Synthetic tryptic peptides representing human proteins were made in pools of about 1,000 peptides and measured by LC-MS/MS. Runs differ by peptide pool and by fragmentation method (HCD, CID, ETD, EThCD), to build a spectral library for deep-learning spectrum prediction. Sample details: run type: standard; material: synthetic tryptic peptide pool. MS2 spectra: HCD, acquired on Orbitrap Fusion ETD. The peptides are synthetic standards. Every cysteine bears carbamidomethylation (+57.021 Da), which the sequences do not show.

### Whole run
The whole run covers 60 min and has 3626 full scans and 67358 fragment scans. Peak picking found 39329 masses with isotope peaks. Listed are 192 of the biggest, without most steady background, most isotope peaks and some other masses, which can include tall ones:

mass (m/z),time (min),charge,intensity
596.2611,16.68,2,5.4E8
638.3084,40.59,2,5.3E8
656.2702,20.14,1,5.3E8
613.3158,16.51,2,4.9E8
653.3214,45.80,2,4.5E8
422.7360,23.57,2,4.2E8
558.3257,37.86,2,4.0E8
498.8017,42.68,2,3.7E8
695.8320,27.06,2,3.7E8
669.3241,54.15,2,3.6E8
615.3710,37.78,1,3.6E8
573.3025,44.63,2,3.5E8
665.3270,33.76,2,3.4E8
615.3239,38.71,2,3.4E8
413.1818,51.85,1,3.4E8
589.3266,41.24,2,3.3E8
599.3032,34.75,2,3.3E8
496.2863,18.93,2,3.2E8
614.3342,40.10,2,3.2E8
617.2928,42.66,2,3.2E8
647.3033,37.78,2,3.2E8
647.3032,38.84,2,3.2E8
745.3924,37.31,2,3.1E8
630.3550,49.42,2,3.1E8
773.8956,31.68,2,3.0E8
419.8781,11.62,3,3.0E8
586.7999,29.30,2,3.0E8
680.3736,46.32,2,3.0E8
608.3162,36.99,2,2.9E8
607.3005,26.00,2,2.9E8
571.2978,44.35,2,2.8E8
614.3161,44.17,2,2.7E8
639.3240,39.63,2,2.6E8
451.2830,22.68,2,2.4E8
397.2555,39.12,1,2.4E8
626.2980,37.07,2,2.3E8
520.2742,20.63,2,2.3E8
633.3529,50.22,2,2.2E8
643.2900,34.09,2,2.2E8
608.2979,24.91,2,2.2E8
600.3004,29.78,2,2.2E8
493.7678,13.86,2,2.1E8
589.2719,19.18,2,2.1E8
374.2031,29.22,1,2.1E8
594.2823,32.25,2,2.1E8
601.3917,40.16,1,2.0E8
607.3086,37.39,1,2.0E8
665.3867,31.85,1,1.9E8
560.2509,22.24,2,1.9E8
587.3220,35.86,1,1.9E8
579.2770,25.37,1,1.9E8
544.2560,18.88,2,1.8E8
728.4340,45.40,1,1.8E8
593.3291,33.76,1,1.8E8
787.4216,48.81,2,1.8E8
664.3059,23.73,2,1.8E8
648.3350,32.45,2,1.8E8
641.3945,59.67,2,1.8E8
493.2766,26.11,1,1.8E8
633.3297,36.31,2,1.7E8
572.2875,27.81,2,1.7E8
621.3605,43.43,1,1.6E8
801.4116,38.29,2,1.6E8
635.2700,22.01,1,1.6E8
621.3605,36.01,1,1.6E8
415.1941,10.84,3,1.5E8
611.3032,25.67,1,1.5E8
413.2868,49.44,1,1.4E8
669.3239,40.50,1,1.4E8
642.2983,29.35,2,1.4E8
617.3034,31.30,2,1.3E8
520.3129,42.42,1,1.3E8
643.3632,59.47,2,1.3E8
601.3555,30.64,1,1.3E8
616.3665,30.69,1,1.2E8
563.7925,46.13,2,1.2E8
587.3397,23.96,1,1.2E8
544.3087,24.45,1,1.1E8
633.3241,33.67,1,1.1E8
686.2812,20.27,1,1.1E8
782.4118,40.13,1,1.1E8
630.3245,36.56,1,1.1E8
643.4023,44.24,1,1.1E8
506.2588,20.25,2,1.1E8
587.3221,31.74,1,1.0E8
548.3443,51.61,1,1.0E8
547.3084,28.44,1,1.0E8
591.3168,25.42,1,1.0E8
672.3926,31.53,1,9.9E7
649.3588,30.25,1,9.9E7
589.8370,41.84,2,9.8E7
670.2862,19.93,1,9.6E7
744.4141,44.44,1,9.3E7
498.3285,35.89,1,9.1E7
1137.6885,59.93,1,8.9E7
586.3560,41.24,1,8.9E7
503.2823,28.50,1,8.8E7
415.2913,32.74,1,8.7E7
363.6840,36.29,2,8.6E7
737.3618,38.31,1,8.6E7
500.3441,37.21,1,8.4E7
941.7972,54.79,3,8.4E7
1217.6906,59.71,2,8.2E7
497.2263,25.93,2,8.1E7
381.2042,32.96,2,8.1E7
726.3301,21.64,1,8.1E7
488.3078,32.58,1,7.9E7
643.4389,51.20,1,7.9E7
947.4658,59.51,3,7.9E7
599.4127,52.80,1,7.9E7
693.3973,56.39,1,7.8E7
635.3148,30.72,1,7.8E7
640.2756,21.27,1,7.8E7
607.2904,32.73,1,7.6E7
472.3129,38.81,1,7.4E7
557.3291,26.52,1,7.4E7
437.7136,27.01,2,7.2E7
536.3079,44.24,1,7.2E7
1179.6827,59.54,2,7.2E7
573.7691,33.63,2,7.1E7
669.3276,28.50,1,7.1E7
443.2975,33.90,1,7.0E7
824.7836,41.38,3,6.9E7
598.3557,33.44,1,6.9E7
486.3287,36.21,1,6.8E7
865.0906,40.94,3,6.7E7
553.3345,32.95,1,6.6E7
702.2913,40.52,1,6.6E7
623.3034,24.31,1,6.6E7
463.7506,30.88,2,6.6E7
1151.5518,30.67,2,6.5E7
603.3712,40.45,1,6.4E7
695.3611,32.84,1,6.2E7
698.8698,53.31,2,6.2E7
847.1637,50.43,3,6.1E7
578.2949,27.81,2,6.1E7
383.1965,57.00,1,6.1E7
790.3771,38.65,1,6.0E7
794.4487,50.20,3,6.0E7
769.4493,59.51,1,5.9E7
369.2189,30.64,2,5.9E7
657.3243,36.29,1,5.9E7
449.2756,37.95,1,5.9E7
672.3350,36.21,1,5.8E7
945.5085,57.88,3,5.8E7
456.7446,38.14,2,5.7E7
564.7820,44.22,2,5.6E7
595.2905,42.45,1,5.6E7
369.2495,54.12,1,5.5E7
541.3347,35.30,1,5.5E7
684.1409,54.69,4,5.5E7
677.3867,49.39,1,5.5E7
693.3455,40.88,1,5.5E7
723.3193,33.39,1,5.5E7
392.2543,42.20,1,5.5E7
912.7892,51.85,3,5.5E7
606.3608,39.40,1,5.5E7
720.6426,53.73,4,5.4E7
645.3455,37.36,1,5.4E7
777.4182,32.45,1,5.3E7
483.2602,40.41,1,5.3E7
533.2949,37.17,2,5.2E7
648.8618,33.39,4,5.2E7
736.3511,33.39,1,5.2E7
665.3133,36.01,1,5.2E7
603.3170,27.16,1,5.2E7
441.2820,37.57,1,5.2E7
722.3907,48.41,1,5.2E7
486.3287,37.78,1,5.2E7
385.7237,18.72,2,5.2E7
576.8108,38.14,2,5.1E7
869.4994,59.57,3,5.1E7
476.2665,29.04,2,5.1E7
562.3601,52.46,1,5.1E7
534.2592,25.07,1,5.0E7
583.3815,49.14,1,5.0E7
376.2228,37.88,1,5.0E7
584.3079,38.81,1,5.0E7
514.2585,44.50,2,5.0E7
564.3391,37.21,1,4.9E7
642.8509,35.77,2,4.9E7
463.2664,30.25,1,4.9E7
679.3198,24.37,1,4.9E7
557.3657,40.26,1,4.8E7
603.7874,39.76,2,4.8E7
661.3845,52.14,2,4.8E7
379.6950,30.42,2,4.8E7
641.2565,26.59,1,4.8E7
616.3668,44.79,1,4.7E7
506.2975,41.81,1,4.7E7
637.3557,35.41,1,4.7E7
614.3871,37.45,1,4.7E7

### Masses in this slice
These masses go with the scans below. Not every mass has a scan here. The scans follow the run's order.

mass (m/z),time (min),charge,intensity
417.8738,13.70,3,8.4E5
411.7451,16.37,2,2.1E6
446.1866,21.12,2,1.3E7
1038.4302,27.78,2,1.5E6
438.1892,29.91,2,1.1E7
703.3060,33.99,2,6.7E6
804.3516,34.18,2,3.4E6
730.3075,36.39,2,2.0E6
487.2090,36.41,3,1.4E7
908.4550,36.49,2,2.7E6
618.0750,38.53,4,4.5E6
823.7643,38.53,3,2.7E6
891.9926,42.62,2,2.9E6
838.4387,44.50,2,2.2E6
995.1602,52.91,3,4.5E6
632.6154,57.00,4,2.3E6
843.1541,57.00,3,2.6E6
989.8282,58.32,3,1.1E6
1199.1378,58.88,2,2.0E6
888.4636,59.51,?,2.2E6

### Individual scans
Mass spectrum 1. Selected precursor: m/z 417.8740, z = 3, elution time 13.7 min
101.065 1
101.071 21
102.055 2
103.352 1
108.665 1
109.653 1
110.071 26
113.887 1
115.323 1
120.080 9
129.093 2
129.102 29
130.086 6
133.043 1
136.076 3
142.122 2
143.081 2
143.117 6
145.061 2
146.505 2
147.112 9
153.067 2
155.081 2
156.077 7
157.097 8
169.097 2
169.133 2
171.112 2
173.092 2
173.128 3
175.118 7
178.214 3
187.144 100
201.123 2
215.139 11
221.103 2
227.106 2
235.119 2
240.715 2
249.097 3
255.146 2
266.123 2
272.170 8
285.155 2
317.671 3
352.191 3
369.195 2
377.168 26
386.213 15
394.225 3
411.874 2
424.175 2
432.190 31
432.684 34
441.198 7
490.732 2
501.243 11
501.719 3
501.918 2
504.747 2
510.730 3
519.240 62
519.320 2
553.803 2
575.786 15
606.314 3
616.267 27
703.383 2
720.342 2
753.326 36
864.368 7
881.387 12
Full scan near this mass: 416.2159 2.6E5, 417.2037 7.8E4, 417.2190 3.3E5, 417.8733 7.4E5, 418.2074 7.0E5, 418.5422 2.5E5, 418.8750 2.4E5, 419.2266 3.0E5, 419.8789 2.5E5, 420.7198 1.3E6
Rank 1: TLGVQHDDNPR
P(correct): 99%
Also possible: none
Matched peaks: 101.071 = imm. Q, 110.071 = imm. H, 129.102 = GV-CO internal, 143.117 = LG-CO internal, 157.097 = GV internal, 171.112 = LG internal, 175.118 = y1, 187.144 = a2, 215.139 = b2, 255.146 = y2-NH3, 266.123 = QH internal, 285.155 = GVQ internal, 369.195 = y3-NH3, 377.168 = y6 2+, 386.213 = y3, 411.874 = p-H2O 3+, 432.190 = y7-H2O 2+, 432.684 = y7-NH3 2+, 441.198 = y7 2+, 490.732 = b9 2+, 501.243 = y4, 510.730 = y9-NH3 2+, 519.240 = y9 2+, 575.786 = y10 2+, 616.267 = y5, 753.326 = y6, 864.368 = y7-NH3, 881.387 = y7

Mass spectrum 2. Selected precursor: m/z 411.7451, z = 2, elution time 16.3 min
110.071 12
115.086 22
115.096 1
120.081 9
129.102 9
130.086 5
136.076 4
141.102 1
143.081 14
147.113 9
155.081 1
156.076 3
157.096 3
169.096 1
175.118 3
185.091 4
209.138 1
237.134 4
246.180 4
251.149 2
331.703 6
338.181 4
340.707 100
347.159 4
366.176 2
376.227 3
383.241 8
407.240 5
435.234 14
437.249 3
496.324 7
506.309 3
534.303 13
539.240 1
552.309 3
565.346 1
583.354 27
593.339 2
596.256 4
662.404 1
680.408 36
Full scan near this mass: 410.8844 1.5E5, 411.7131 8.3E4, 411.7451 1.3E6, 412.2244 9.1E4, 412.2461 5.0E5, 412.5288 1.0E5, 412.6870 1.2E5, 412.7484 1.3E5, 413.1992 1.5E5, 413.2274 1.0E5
Rank 1: AAPSLHVK
P(correct): 99%
Also possible: none
Matched peaks: 110.071 = imm. H, 115.086 = a2, 129.102 = y1-H2O, 130.086 = y1-NH3, 141.102 = AP-CO internal, 143.081 = b2, 147.113 = y1, 157.096 = PS-CO internal, 169.096 = AP internal, 185.091 = PS internal, 209.138 = HV-CO internal, 237.134 = HV internal, 246.180 = y2, 251.149 = LH internal, 331.703 = y6-H2O 2+, 338.181 = SLH internal, 340.707 = y6 2+, 376.227 = y7 2+, 383.241 = y3, 435.234 = PSLH internal, 437.249 = SLHV internal, 496.324 = y4, 534.303 = PSLHV internal, 565.346 = y5-H2O, 583.354 = y5, 680.408 = y6

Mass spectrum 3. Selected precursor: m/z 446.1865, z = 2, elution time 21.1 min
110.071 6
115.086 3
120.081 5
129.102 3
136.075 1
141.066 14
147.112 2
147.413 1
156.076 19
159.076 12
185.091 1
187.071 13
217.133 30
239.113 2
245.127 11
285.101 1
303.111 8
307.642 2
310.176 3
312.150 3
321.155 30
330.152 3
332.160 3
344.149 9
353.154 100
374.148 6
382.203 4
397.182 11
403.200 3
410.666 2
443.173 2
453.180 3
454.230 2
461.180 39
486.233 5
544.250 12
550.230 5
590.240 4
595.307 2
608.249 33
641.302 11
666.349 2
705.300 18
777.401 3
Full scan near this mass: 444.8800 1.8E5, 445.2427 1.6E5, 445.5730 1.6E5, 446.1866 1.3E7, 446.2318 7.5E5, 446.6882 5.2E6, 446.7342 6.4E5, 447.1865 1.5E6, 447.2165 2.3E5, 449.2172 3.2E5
Rank 1: ADPFSAM(+15.99)H
P(correct): 99%
Also possible: none
Matched peaks: 110.071 = imm. H, 120.081 = imm. F, 156.076 = y1, 159.076 = a2, 187.071 = b2, 217.133 = PF-CO internal, 239.113 = y2-CH4SO, 245.127 = PF internal, 285.101 = y2-H2O, 303.111 = y2, 321.155 = y6-CH4SO 2+, 332.160 = PFS internal, 344.149 = y6-H2O 2+, 353.154 = y6 2+, 374.148 = y3, 397.182 = y4-CH4SO, 403.200 = PFSA internal, 410.666 = y7 2+, 443.173 = y4-H2O, 453.180 = FSAM(+15.99) internal, 461.180 = y4, 544.250 = y5-CH4SO, 550.230 = PFSAM(+15.99) internal, 590.240 = y5-H2O, 608.249 = y5, 641.302 = y6-CH4SO, 705.300 = y6

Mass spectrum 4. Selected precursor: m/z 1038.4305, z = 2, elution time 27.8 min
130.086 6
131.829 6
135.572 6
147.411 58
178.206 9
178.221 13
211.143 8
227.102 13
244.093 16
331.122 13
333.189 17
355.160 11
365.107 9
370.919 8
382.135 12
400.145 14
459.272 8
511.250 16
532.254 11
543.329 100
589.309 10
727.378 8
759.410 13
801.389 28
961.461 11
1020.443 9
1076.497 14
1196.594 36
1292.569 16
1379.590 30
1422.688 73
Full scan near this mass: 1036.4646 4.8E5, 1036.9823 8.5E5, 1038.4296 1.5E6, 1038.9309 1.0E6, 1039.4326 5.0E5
Rank 1: SSSSSSSSSSEDSDSEPLWK
P(correct): 90%
Also possible: none
Matched peaks: 130.086 = y1-NH3, 244.093 = b3-H2O, 331.122 = b4-H2O, 333.189 = y2, 543.329 = y4, 759.410 = y6, 961.461 = y8, 1076.497 = y9, 1292.569 = y11, 1379.590 = y12

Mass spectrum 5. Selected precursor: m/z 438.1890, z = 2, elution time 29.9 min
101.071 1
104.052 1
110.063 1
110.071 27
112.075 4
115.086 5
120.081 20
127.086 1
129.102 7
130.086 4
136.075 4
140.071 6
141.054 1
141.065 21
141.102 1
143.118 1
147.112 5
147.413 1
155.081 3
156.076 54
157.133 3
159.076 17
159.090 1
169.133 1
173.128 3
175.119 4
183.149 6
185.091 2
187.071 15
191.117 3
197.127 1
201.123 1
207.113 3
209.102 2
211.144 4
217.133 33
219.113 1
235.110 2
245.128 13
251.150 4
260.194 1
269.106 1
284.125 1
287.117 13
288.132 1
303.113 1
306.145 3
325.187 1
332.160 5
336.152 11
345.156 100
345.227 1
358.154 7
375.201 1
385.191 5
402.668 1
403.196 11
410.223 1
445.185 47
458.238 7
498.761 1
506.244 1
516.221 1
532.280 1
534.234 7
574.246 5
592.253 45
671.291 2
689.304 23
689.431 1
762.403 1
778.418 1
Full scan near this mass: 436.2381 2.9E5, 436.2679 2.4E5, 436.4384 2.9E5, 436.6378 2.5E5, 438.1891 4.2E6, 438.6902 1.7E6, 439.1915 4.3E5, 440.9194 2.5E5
Against scan 3, this peptide measures about 16.00 Da lighter. The peaks in common include that scan's b2 and y1. Shifted by that mass: scan 3's y2 to 287.117, y3 to 358.154, y4 to 445.185, y5 to 592.253, y6 to 689.304.
Rank 1: ADPFSAMH
P(correct): 99%
Also possible: none
Matched peaks: 104.052 = imm. M, 110.071 = imm. H, 120.081 = imm. F, 156.076 = y1, 159.076 = a2, 187.071 = b2, 207.113 = FS-CO internal, 217.133 = PF-CO internal, 235.110 = FS internal, 245.128 = PF internal, 269.106 = y2-H2O, 284.125 = b3, 287.117 = y2, 288.132 = FSA-H2O internal, 306.145 = FSA internal, 332.160 = PFS internal, 336.152 = y6-H2O 2+, 345.156 = y6 2+, 358.154 = y3, 402.668 = y7 2+, 403.196 = PFSA internal, 445.185 = y4, 534.234 = PFSAM internal, 574.246 = y5-H2O, 592.253 = y5, 671.291 = y6-H2O, 689.304 = y6

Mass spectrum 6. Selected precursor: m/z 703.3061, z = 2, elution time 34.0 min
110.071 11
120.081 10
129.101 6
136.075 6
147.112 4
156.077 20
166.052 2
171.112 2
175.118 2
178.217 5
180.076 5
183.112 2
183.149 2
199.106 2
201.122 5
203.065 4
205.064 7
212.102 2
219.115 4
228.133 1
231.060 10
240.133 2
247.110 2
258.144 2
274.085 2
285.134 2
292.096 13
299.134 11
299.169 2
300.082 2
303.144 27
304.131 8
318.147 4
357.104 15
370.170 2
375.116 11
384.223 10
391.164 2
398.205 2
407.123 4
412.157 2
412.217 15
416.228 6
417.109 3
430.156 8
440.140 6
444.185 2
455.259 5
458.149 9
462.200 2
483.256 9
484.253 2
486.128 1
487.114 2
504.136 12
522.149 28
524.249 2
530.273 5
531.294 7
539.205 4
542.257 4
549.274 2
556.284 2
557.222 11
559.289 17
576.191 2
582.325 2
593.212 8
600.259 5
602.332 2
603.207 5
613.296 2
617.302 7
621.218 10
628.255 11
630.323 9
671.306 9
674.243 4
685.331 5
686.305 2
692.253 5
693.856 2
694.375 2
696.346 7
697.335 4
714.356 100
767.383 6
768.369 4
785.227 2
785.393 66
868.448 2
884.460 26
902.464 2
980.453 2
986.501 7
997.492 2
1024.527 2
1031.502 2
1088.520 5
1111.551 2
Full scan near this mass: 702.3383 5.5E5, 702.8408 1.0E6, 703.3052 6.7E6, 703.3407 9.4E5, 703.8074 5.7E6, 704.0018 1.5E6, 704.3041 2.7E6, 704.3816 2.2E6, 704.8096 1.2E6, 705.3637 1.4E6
Rank 1: DDSGM(+15.99)VAPSNIFH
P(correct): 99%
Also possible: none
Matched peaks: 110.071 = imm. H, 120.081 = imm. F, 156.077 = y1, 171.112 = VA internal, 203.065 = a2, 205.064 = GM(+15.99) internal, 219.115 = M(+15.99)V-CO internal, 228.133 = NI internal, 231.060 = b2, 247.110 = M(+15.99)V internal, 274.085 = SGM(+15.99)-H2O internal, 285.134 = y2-H2O, 292.096 = SGM(+15.99) internal, 299.134 = PSN internal, 300.082 = b3-H2O, 303.144 = y2, 304.131 = GM(+15.99)V internal, 318.147 = M(+15.99)VA internal, 357.104 = b4-H2O, 370.170 = APSN internal, 375.116 = b4, 391.164 = SGM(+15.99)V internal, 407.123 = DSGM(+15.99) internal, 412.217 = PSNI internal, 416.228 = y3, 458.149 = b5-CH4SO, 504.136 = b5-H2O, 522.149 = b5, 530.273 = y4, 557.222 = b6-CH4SO, 559.289 = PSNIF internal, 603.207 = b6-H2O, 617.302 = y5, 621.218 = b6, 628.255 = b7-CH4SO, 671.306 = p-CH4SO 2+, 674.243 = b7-H2O, 692.253 = b7, 696.346 = y6-H2O, 697.335 = y6-NH3, 714.356 = y6, 767.383 = y7-H2O, 768.369 = y7-NH3, 785.393 = y7, 884.460 = y8, 1024.527 = y10-CH4SO, 1031.502 = y9, 1088.520 = y10, 1111.551 = y11-CH4SO

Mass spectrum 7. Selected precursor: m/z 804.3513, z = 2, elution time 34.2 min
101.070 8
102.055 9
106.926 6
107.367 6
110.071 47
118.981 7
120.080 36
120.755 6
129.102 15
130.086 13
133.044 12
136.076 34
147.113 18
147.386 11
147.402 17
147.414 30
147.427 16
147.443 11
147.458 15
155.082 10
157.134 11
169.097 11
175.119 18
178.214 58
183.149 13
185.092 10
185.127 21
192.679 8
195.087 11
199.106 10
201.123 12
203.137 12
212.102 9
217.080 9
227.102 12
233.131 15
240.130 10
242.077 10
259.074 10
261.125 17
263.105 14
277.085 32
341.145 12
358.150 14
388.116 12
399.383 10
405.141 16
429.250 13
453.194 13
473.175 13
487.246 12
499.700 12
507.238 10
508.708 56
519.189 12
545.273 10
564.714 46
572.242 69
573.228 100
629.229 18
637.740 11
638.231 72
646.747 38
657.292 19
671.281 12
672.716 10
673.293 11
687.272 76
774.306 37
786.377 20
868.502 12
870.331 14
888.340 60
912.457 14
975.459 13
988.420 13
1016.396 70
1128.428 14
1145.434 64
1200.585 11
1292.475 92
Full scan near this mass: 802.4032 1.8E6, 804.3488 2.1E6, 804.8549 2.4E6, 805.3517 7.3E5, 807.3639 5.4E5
Rank 1: HGYDVDSNQEM(+15.99)IAL
P(correct): 99%
Also possible: none
Matched peaks: 101.070 = imm. Q, 102.055 = imm. E, 110.071 = imm. H, 136.076 = imm. Y, 185.127 = y2-H2O, 195.087 = b2, 203.137 = y2, 233.131 = M(+15.99)I-CO internal, 259.074 = EM(+15.99)-H2O internal, 261.125 = M(+15.99)I internal, 277.085 = EM(+15.99) internal, 358.150 = b3, 405.141 = QEM(+15.99) internal, 473.175 = b4, 499.700 = b9-H2O 2+, 508.708 = b9 2+, 519.189 = NQEM(+15.99) internal, 564.714 = b10-NH3 2+, 572.242 = b5, 573.228 = b10 2+, 637.740 = b11-H2O 2+, 638.231 = b11-NH3 2+, 646.747 = b11 2+, 687.272 = b6, 774.306 = b7, 870.331 = b8-H2O, 888.340 = b8, 988.420 = a9, 1016.396 = b9, 1128.428 = b10-NH3, 1145.434 = b10, 1292.475 = b11

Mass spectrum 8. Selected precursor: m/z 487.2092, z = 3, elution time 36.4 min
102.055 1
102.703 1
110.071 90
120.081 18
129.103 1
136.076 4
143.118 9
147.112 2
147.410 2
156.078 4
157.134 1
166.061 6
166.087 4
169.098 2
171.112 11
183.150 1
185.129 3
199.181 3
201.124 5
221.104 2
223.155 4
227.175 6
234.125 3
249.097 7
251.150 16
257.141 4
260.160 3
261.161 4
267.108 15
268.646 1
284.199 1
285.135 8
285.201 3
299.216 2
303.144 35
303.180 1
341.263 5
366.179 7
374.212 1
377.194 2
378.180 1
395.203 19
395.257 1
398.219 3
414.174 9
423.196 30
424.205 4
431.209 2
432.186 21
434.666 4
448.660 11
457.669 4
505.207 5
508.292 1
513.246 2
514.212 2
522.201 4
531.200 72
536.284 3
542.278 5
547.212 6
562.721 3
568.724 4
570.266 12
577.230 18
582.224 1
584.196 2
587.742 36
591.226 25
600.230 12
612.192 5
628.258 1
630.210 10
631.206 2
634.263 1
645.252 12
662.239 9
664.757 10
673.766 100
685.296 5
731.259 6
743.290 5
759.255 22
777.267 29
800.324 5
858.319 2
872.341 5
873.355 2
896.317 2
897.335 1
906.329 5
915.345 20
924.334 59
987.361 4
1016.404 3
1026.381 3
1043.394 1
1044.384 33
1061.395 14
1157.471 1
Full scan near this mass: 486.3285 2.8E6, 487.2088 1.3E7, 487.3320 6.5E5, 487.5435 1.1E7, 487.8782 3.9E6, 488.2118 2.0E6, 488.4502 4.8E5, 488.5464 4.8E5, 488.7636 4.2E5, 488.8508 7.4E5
Rank 1: LGDIHFDDDEHF
P(correct): 99%
Also possible: none
Matched peaks: 102.055 = imm. E, 110.071 = imm. H, 120.081 = imm. F, 143.118 = a2, 166.087 = y1, 171.112 = b2, 223.155 = IH-CO internal, 249.097 = EH-H2O internal, 251.150 = IH internal, 267.108 = EH internal, 268.646 = b5 2+, 285.135 = y2-H2O, 303.144 = y2, 366.179 = DIH internal, 398.219 = IHF internal, 414.174 = y3-H2O, 423.196 = GDIH internal, 424.205 = GDIH internal M+1, 432.186 = y3, 508.292 = a5, 513.246 = DIHF internal, 531.200 = y8 2+, 536.284 = b5, 547.212 = y4, 587.742 = y9 2+, 645.252 = y10 2+, 662.239 = y5, 664.757 = y11-H2O 2+, 673.766 = y11 2+, 759.255 = y6-H2O, 777.267 = y6, 906.329 = y7-H2O, 924.334 = y7, 1061.395 = y8, 1157.471 = b10

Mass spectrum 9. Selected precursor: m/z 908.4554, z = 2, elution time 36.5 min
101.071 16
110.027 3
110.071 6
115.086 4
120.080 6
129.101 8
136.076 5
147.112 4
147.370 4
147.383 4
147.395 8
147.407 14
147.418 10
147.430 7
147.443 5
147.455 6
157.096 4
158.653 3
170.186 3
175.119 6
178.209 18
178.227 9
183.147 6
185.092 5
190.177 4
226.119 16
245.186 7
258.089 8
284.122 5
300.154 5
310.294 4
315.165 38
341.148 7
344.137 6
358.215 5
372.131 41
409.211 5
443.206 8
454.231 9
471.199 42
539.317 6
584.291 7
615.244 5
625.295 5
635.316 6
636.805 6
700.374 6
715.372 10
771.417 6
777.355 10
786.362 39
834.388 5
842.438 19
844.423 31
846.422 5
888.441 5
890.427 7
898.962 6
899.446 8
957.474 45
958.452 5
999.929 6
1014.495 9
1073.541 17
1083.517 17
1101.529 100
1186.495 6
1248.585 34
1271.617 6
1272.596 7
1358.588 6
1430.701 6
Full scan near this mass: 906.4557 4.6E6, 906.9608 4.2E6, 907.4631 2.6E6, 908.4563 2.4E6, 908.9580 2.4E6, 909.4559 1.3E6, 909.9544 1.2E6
Rank 1: GSQLSARAADGSPCNVLL
P(correct): 99%
Also possible: none
Matched peaks: 101.071 = imm. Q, 245.186 = y2, 372.131 = PCN internal, 471.199 = PCNV internal, 584.291 = PCNVL internal, 636.805 = y12 2+, 700.374 = b7, 715.372 = y6, 771.417 = b8, 777.355 = b16-H2O 2+, 786.362 = b16 2+, 834.388 = b17-NH3 2+, 842.438 = b9, 899.446 = p-H2O 2+, 957.474 = b10, 1014.495 = b11, 1073.541 = a12, 1083.517 = b12-H2O, 1101.529 = b12, 1358.588 = b14, 1430.701 = y14

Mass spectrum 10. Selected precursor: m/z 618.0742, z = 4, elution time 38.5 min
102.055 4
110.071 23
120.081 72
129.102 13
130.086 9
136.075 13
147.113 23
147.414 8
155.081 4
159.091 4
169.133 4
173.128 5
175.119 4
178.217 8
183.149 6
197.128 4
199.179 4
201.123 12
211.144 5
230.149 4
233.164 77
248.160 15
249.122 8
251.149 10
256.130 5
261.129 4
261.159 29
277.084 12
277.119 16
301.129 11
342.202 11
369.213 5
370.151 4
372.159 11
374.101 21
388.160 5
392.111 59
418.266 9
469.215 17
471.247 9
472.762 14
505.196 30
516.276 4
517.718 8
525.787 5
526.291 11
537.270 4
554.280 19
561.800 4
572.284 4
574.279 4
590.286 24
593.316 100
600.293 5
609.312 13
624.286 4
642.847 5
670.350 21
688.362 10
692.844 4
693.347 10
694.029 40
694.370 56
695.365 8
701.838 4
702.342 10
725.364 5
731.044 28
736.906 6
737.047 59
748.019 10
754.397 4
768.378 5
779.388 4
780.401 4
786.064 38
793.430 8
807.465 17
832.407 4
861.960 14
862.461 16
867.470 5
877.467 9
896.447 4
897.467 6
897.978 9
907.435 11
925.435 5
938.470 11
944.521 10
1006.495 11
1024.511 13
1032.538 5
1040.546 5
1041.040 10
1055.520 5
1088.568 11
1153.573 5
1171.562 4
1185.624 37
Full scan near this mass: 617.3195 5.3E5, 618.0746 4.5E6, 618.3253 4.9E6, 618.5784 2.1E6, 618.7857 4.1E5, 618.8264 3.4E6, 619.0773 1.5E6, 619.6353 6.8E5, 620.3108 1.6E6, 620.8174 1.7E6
Rank 1: IFEASQAHLSTVPGSHIFEGITK
P(correct): 99%
Also possible: none
Matched peaks: 102.055 = imm. E, 110.071 = imm. H, 120.081 = imm. F, 129.102 = y1-H2O, 130.086 = y1-NH3, 147.113 = y1, 155.081 = PG internal, 169.133 = VP-CO internal, 197.128 = VP internal, 201.123 = y4-NH3 2+, 230.149 = y2-H2O, 233.164 = a2, 248.160 = y2, 249.122 = FE-CO internal, 251.149 = HL internal, 261.159 = b2, 277.119 = FE internal, 418.266 = y4, 472.762 = y8 2+, 516.276 = y9 2+, 642.847 = b12 2+, 670.350 = y19 3+, 694.029 = y20 3+, 694.370 = y6, 695.365 = y6 M+1, 736.906 = y14 2+, 737.047 = y21 3+, 754.397 = b15-H2O 2+, 786.064 = y22 3+, 793.430 = y15 2+, 807.465 = y7, 861.960 = y16 2+, 862.461 = y16 2+ M+1, 897.467 = y17 2+, 897.978 = y17 2+ M+1, 944.521 = y8, 1040.546 = y20 2+, 1041.040 = y20 2+ M+1, 1088.568 = y10, 1153.573 = b22-NH3 2+

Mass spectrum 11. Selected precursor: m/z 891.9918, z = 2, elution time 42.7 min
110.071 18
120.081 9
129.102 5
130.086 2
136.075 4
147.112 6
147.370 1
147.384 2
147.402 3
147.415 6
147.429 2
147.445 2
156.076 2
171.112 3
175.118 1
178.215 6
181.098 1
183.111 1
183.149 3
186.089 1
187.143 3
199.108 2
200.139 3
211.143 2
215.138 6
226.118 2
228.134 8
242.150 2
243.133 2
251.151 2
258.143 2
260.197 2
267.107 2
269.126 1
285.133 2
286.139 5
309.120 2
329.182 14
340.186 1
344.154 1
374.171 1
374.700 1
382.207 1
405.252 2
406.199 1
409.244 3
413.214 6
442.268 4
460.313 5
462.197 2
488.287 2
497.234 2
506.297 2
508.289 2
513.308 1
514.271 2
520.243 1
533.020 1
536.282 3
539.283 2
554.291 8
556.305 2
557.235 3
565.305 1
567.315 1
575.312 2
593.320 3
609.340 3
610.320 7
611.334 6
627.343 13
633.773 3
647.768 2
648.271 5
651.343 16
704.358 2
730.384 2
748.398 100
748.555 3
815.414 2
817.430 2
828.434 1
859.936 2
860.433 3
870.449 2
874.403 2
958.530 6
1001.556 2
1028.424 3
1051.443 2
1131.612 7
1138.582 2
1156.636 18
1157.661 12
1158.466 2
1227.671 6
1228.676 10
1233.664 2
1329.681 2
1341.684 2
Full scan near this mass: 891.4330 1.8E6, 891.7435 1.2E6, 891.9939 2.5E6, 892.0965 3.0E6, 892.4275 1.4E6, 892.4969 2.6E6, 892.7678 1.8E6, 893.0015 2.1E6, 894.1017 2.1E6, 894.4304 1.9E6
Rank 1: TLNLNAPTPIPPPITSH
P(correct): 99%
Also possible: none
Matched peaks: 110.071 = imm. H, 156.076 = y1, 171.112 = PT-CO internal, 181.098 = PT-H2O internal, 183.149 = PI-CO internal, 186.089 = NA internal, 187.143 = a2, 199.108 = PT internal, 200.139 = LN-CO internal, 211.143 = PI internal, 215.138 = b2, 228.134 = LN internal, 329.182 = b3, 344.154 = y3, 405.252 = PIPP internal, 409.244 = PTPI internal, 413.214 = NLNA internal, 442.268 = b4, 506.297 = PTPIP internal, 536.282 = y5-H2O, 539.283 = b5-NH3, 554.291 = y5, 556.305 = b5, 593.320 = PPPITS internal, 609.340 = b6-H2O, 610.320 = b6-NH3, 627.343 = b6, 651.343 = y6, 730.384 = y7-H2O, 748.398 = y7, 958.530 = y9, 1156.636 = y11, 1227.671 = y12

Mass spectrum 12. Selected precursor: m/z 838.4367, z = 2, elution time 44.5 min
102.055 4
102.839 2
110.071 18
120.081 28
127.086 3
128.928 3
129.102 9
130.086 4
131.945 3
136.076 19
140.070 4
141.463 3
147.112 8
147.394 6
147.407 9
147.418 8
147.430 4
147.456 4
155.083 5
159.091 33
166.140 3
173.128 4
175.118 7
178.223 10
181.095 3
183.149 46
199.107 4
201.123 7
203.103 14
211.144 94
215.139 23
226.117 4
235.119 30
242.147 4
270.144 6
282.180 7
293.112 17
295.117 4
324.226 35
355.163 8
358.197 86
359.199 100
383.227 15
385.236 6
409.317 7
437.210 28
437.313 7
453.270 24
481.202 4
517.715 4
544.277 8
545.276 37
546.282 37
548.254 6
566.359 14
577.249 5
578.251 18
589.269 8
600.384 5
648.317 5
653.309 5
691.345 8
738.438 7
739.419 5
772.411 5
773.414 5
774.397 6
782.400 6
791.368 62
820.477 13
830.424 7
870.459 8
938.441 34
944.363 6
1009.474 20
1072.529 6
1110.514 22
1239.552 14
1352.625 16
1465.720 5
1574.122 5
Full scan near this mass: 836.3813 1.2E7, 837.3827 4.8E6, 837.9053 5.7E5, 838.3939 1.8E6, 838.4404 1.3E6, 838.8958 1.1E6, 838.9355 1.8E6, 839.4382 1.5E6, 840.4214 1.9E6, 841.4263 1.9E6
Rank 1: LPILETAFPAGEPHPS
P(correct): 99%
Also possible: none
Matched peaks: 102.055 = imm. E, 110.071 = imm. H, 120.081 = imm. F, 183.149 = a2, 203.103 = y2, 211.144 = b2, 226.117 = PAG internal, 324.226 = b3, 355.163 = PAGE internal, 409.317 = a4, 437.210 = y4, 437.313 = b4, 453.270 = PILE internal, 548.254 = y5-H2O, 566.359 = b5, 589.269 = PAGEPH internal, 738.438 = b7, 791.368 = y8, 938.441 = y9, 1009.474 = y10, 1110.514 = y11, 1239.552 = y12, 1352.625 = y13, 1465.720 = y14

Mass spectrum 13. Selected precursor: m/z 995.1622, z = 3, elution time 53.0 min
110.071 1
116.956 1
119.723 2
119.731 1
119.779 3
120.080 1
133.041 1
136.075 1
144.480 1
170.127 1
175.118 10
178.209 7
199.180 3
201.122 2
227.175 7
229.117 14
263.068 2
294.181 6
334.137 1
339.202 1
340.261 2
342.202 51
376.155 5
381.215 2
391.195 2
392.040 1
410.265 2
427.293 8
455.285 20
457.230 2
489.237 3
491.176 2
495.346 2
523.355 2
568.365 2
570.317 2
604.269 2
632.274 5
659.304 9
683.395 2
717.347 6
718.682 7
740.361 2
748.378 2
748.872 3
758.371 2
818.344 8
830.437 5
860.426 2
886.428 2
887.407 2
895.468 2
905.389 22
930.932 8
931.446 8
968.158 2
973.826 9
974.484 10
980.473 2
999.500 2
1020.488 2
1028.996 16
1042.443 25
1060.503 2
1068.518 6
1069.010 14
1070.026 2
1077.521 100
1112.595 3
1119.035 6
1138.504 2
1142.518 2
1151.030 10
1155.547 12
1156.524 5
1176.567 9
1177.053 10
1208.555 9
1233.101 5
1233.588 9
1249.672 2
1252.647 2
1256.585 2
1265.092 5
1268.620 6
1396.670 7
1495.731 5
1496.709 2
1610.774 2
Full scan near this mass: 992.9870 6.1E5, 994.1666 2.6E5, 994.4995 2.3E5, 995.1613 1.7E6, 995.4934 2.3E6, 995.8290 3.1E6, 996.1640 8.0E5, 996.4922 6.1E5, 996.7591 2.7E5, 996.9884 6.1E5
Rank 1: LDLLLDM(+15.99)PPVSYDVQLLHSWNNNDR
P(correct): 99%
Also possible: none
Matched peaks: 110.071 = imm. H, 136.075 = imm. Y, 175.118 = y1, 199.180 = LL-CO internal, 201.122 = a2, 227.175 = LL internal, 229.117 = b2, 263.068 = DM(+15.99) internal, 294.181 = PPV internal, 340.261 = LLL internal, 342.202 = b3, 376.155 = LDM(+15.99) internal, 381.215 = PPVS internal, 427.293 = a4, 455.285 = b4, 489.237 = LLDM(+15.99) internal, 568.365 = b5, 632.274 = y5, 659.304 = PPVSYD internal, 683.395 = b6, 748.378 = y12 2+, 748.872 = y12 2+ M+1, 818.344 = y6, 830.437 = b7, 887.407 = y14 2+, 905.389 = y7, 930.932 = y15 2+, 931.446 = y15 2+ M+1, 973.826 = p-CH4SO 3+, 980.473 = y16 2+, 1020.488 = y17-NH3 2+, 1028.996 = y17 2+, 1042.443 = y8, 1068.518 = y18-H2O 2+, 1069.010 = y18-NH3 2+, 1077.521 = y18 2+, 1119.035 = y19-CH4SO 2+, 1138.504 = y9-NH3, 1142.518 = y19-NH3 2+, 1151.030 = y19 2+, 1155.547 = y9, 1176.567 = y20-CH4SO 2+, 1177.053 = y20-CH4SO 2+ M+1, 1208.555 = y20 2+, 1233.101 = y21-CH4SO 2+, 1233.588 = b21 2+, 1256.585 = y21-NH3 2+, 1265.092 = y21 2+, 1268.620 = y10, 1396.670 = y11, 1495.731 = y12, 1610.774 = y13

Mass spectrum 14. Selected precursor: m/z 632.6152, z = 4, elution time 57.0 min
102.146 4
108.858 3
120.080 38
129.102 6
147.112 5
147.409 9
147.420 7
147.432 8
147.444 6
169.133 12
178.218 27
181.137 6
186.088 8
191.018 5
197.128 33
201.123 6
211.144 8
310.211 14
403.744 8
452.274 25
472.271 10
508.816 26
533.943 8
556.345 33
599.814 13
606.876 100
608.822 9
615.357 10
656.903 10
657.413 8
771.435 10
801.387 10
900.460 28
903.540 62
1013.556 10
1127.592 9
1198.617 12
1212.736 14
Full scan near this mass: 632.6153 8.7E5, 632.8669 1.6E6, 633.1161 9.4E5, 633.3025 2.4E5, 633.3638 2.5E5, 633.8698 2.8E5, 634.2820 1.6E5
Rank 1: ESGFLREVLNAVPVLPHIPALAGK
P(correct): 90%
Also possible: none
Matched peaks: 120.080 = imm. F, 129.102 = y1-H2O, 147.112 = y1, 169.133 = VP-CO internal, 186.088 = NA internal, 197.128 = VP internal, 211.144 = LP internal, 310.211 = PVL internal, 403.744 = y8 2+, 452.274 = y9 2+, 508.816 = y10 2+, 556.345 = y6, 599.814 = b11-H2O 2+, 606.876 = y12 2+, 608.822 = b11 2+, 657.413 = PVLPHI internal, 801.387 = b7-H2O, 900.460 = b8-H2O, 903.540 = y9, 1127.592 = b10-H2O, 1198.617 = b11-H2O, 1212.736 = y12

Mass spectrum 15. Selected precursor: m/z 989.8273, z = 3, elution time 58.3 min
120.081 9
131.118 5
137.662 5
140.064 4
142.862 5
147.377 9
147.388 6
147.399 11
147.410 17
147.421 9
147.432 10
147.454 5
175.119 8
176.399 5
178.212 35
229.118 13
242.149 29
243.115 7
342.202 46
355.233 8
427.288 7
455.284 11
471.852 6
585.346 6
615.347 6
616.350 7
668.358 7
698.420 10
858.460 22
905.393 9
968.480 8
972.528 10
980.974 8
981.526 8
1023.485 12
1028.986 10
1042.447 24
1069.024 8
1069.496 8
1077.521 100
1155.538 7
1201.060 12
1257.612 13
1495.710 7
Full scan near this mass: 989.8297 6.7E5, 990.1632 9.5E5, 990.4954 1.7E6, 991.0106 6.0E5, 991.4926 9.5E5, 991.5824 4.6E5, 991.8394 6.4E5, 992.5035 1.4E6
Against scan 13, the neutral mass is about 16.00 Da lighter. Shared peaks include scan 13's b4, y1, y7, y8, y9, y12, y17 2+ and y18 2+.
Rank 1: LDLLLDMPPVSYDVQLLHSWNNNDR
P(correct): 90%
Also possible: none
Matched peaks: 175.119 = y1, 229.118 = b2, 242.149 = QL internal, 342.202 = b3, 355.233 = QLL internal, 427.288 = a4, 455.284 = b4, 905.393 = y7, 1028.986 = y17 2+, 1042.447 = y8, 1069.024 = y18-NH3 2+, 1077.521 = y18 2+, 1155.538 = y9, 1495.710 = y12

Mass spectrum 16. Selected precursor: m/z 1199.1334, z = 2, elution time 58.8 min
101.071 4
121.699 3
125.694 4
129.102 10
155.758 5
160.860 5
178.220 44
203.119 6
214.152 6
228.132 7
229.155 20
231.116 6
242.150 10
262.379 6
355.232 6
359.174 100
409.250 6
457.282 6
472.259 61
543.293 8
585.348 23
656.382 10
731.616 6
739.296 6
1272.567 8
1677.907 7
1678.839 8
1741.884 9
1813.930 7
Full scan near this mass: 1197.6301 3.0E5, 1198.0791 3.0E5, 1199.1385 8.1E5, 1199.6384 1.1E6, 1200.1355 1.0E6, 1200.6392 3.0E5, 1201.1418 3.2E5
Rank 1: MVQLIAPLEVM(+15.99)WNEAADLKPL
P(correct): 90%
Also possible: none
Matched peaks: 101.071 = imm. Q, 203.119 = a2, 214.152 = QL-CO internal, 228.132 = VQ internal, 229.155 = y2, 231.116 = b2, 242.150 = QL internal, 355.232 = QLI internal, 359.174 = b3, 472.259 = b4, 585.348 = b5, 656.382 = b6, 1677.907 = y15-CH4SO, 1741.884 = b15

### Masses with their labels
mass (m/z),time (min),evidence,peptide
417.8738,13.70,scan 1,TLGVQHDDNPR
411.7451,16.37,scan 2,AAPSLHVK
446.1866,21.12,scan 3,ADPFSAM(+15.99)H
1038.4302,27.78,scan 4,SSSSSSSSSSEDSDSEPLWK
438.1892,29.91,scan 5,ADPFSAMH
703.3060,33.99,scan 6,DDSGM(+15.99)VAPSNIFH
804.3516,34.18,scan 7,HGYDVDSNQEM(+15.99)IAL
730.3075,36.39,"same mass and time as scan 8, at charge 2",LGDIHFDDDEHF
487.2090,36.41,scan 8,LGDIHFDDDEHF
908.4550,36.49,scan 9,GSQLSARAADGSPCNVLL
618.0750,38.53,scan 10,IFEASQAHLSTVPGSHIFEGITK
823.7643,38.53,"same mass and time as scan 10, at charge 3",IFEASQAHLSTVPGSHIFEGITK
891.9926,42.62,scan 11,TLNLNAPTPIPPPITSH
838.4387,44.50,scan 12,LPILETAFPAGEPHPS
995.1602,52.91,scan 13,LDLLLDM(+15.99)PPVSYDVQLLHSWNNNDR
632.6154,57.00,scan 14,ESGFLREVLNAVPVLPHIPALAGK
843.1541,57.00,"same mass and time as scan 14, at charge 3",ESGFLREVLNAVPVLPHIPALAGK
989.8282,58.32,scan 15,LDLLLDMPPVSYDVQLLHSWNNNDR
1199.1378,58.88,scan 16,MVQLIAPLEVM(+15.99)WNEAADLKPL
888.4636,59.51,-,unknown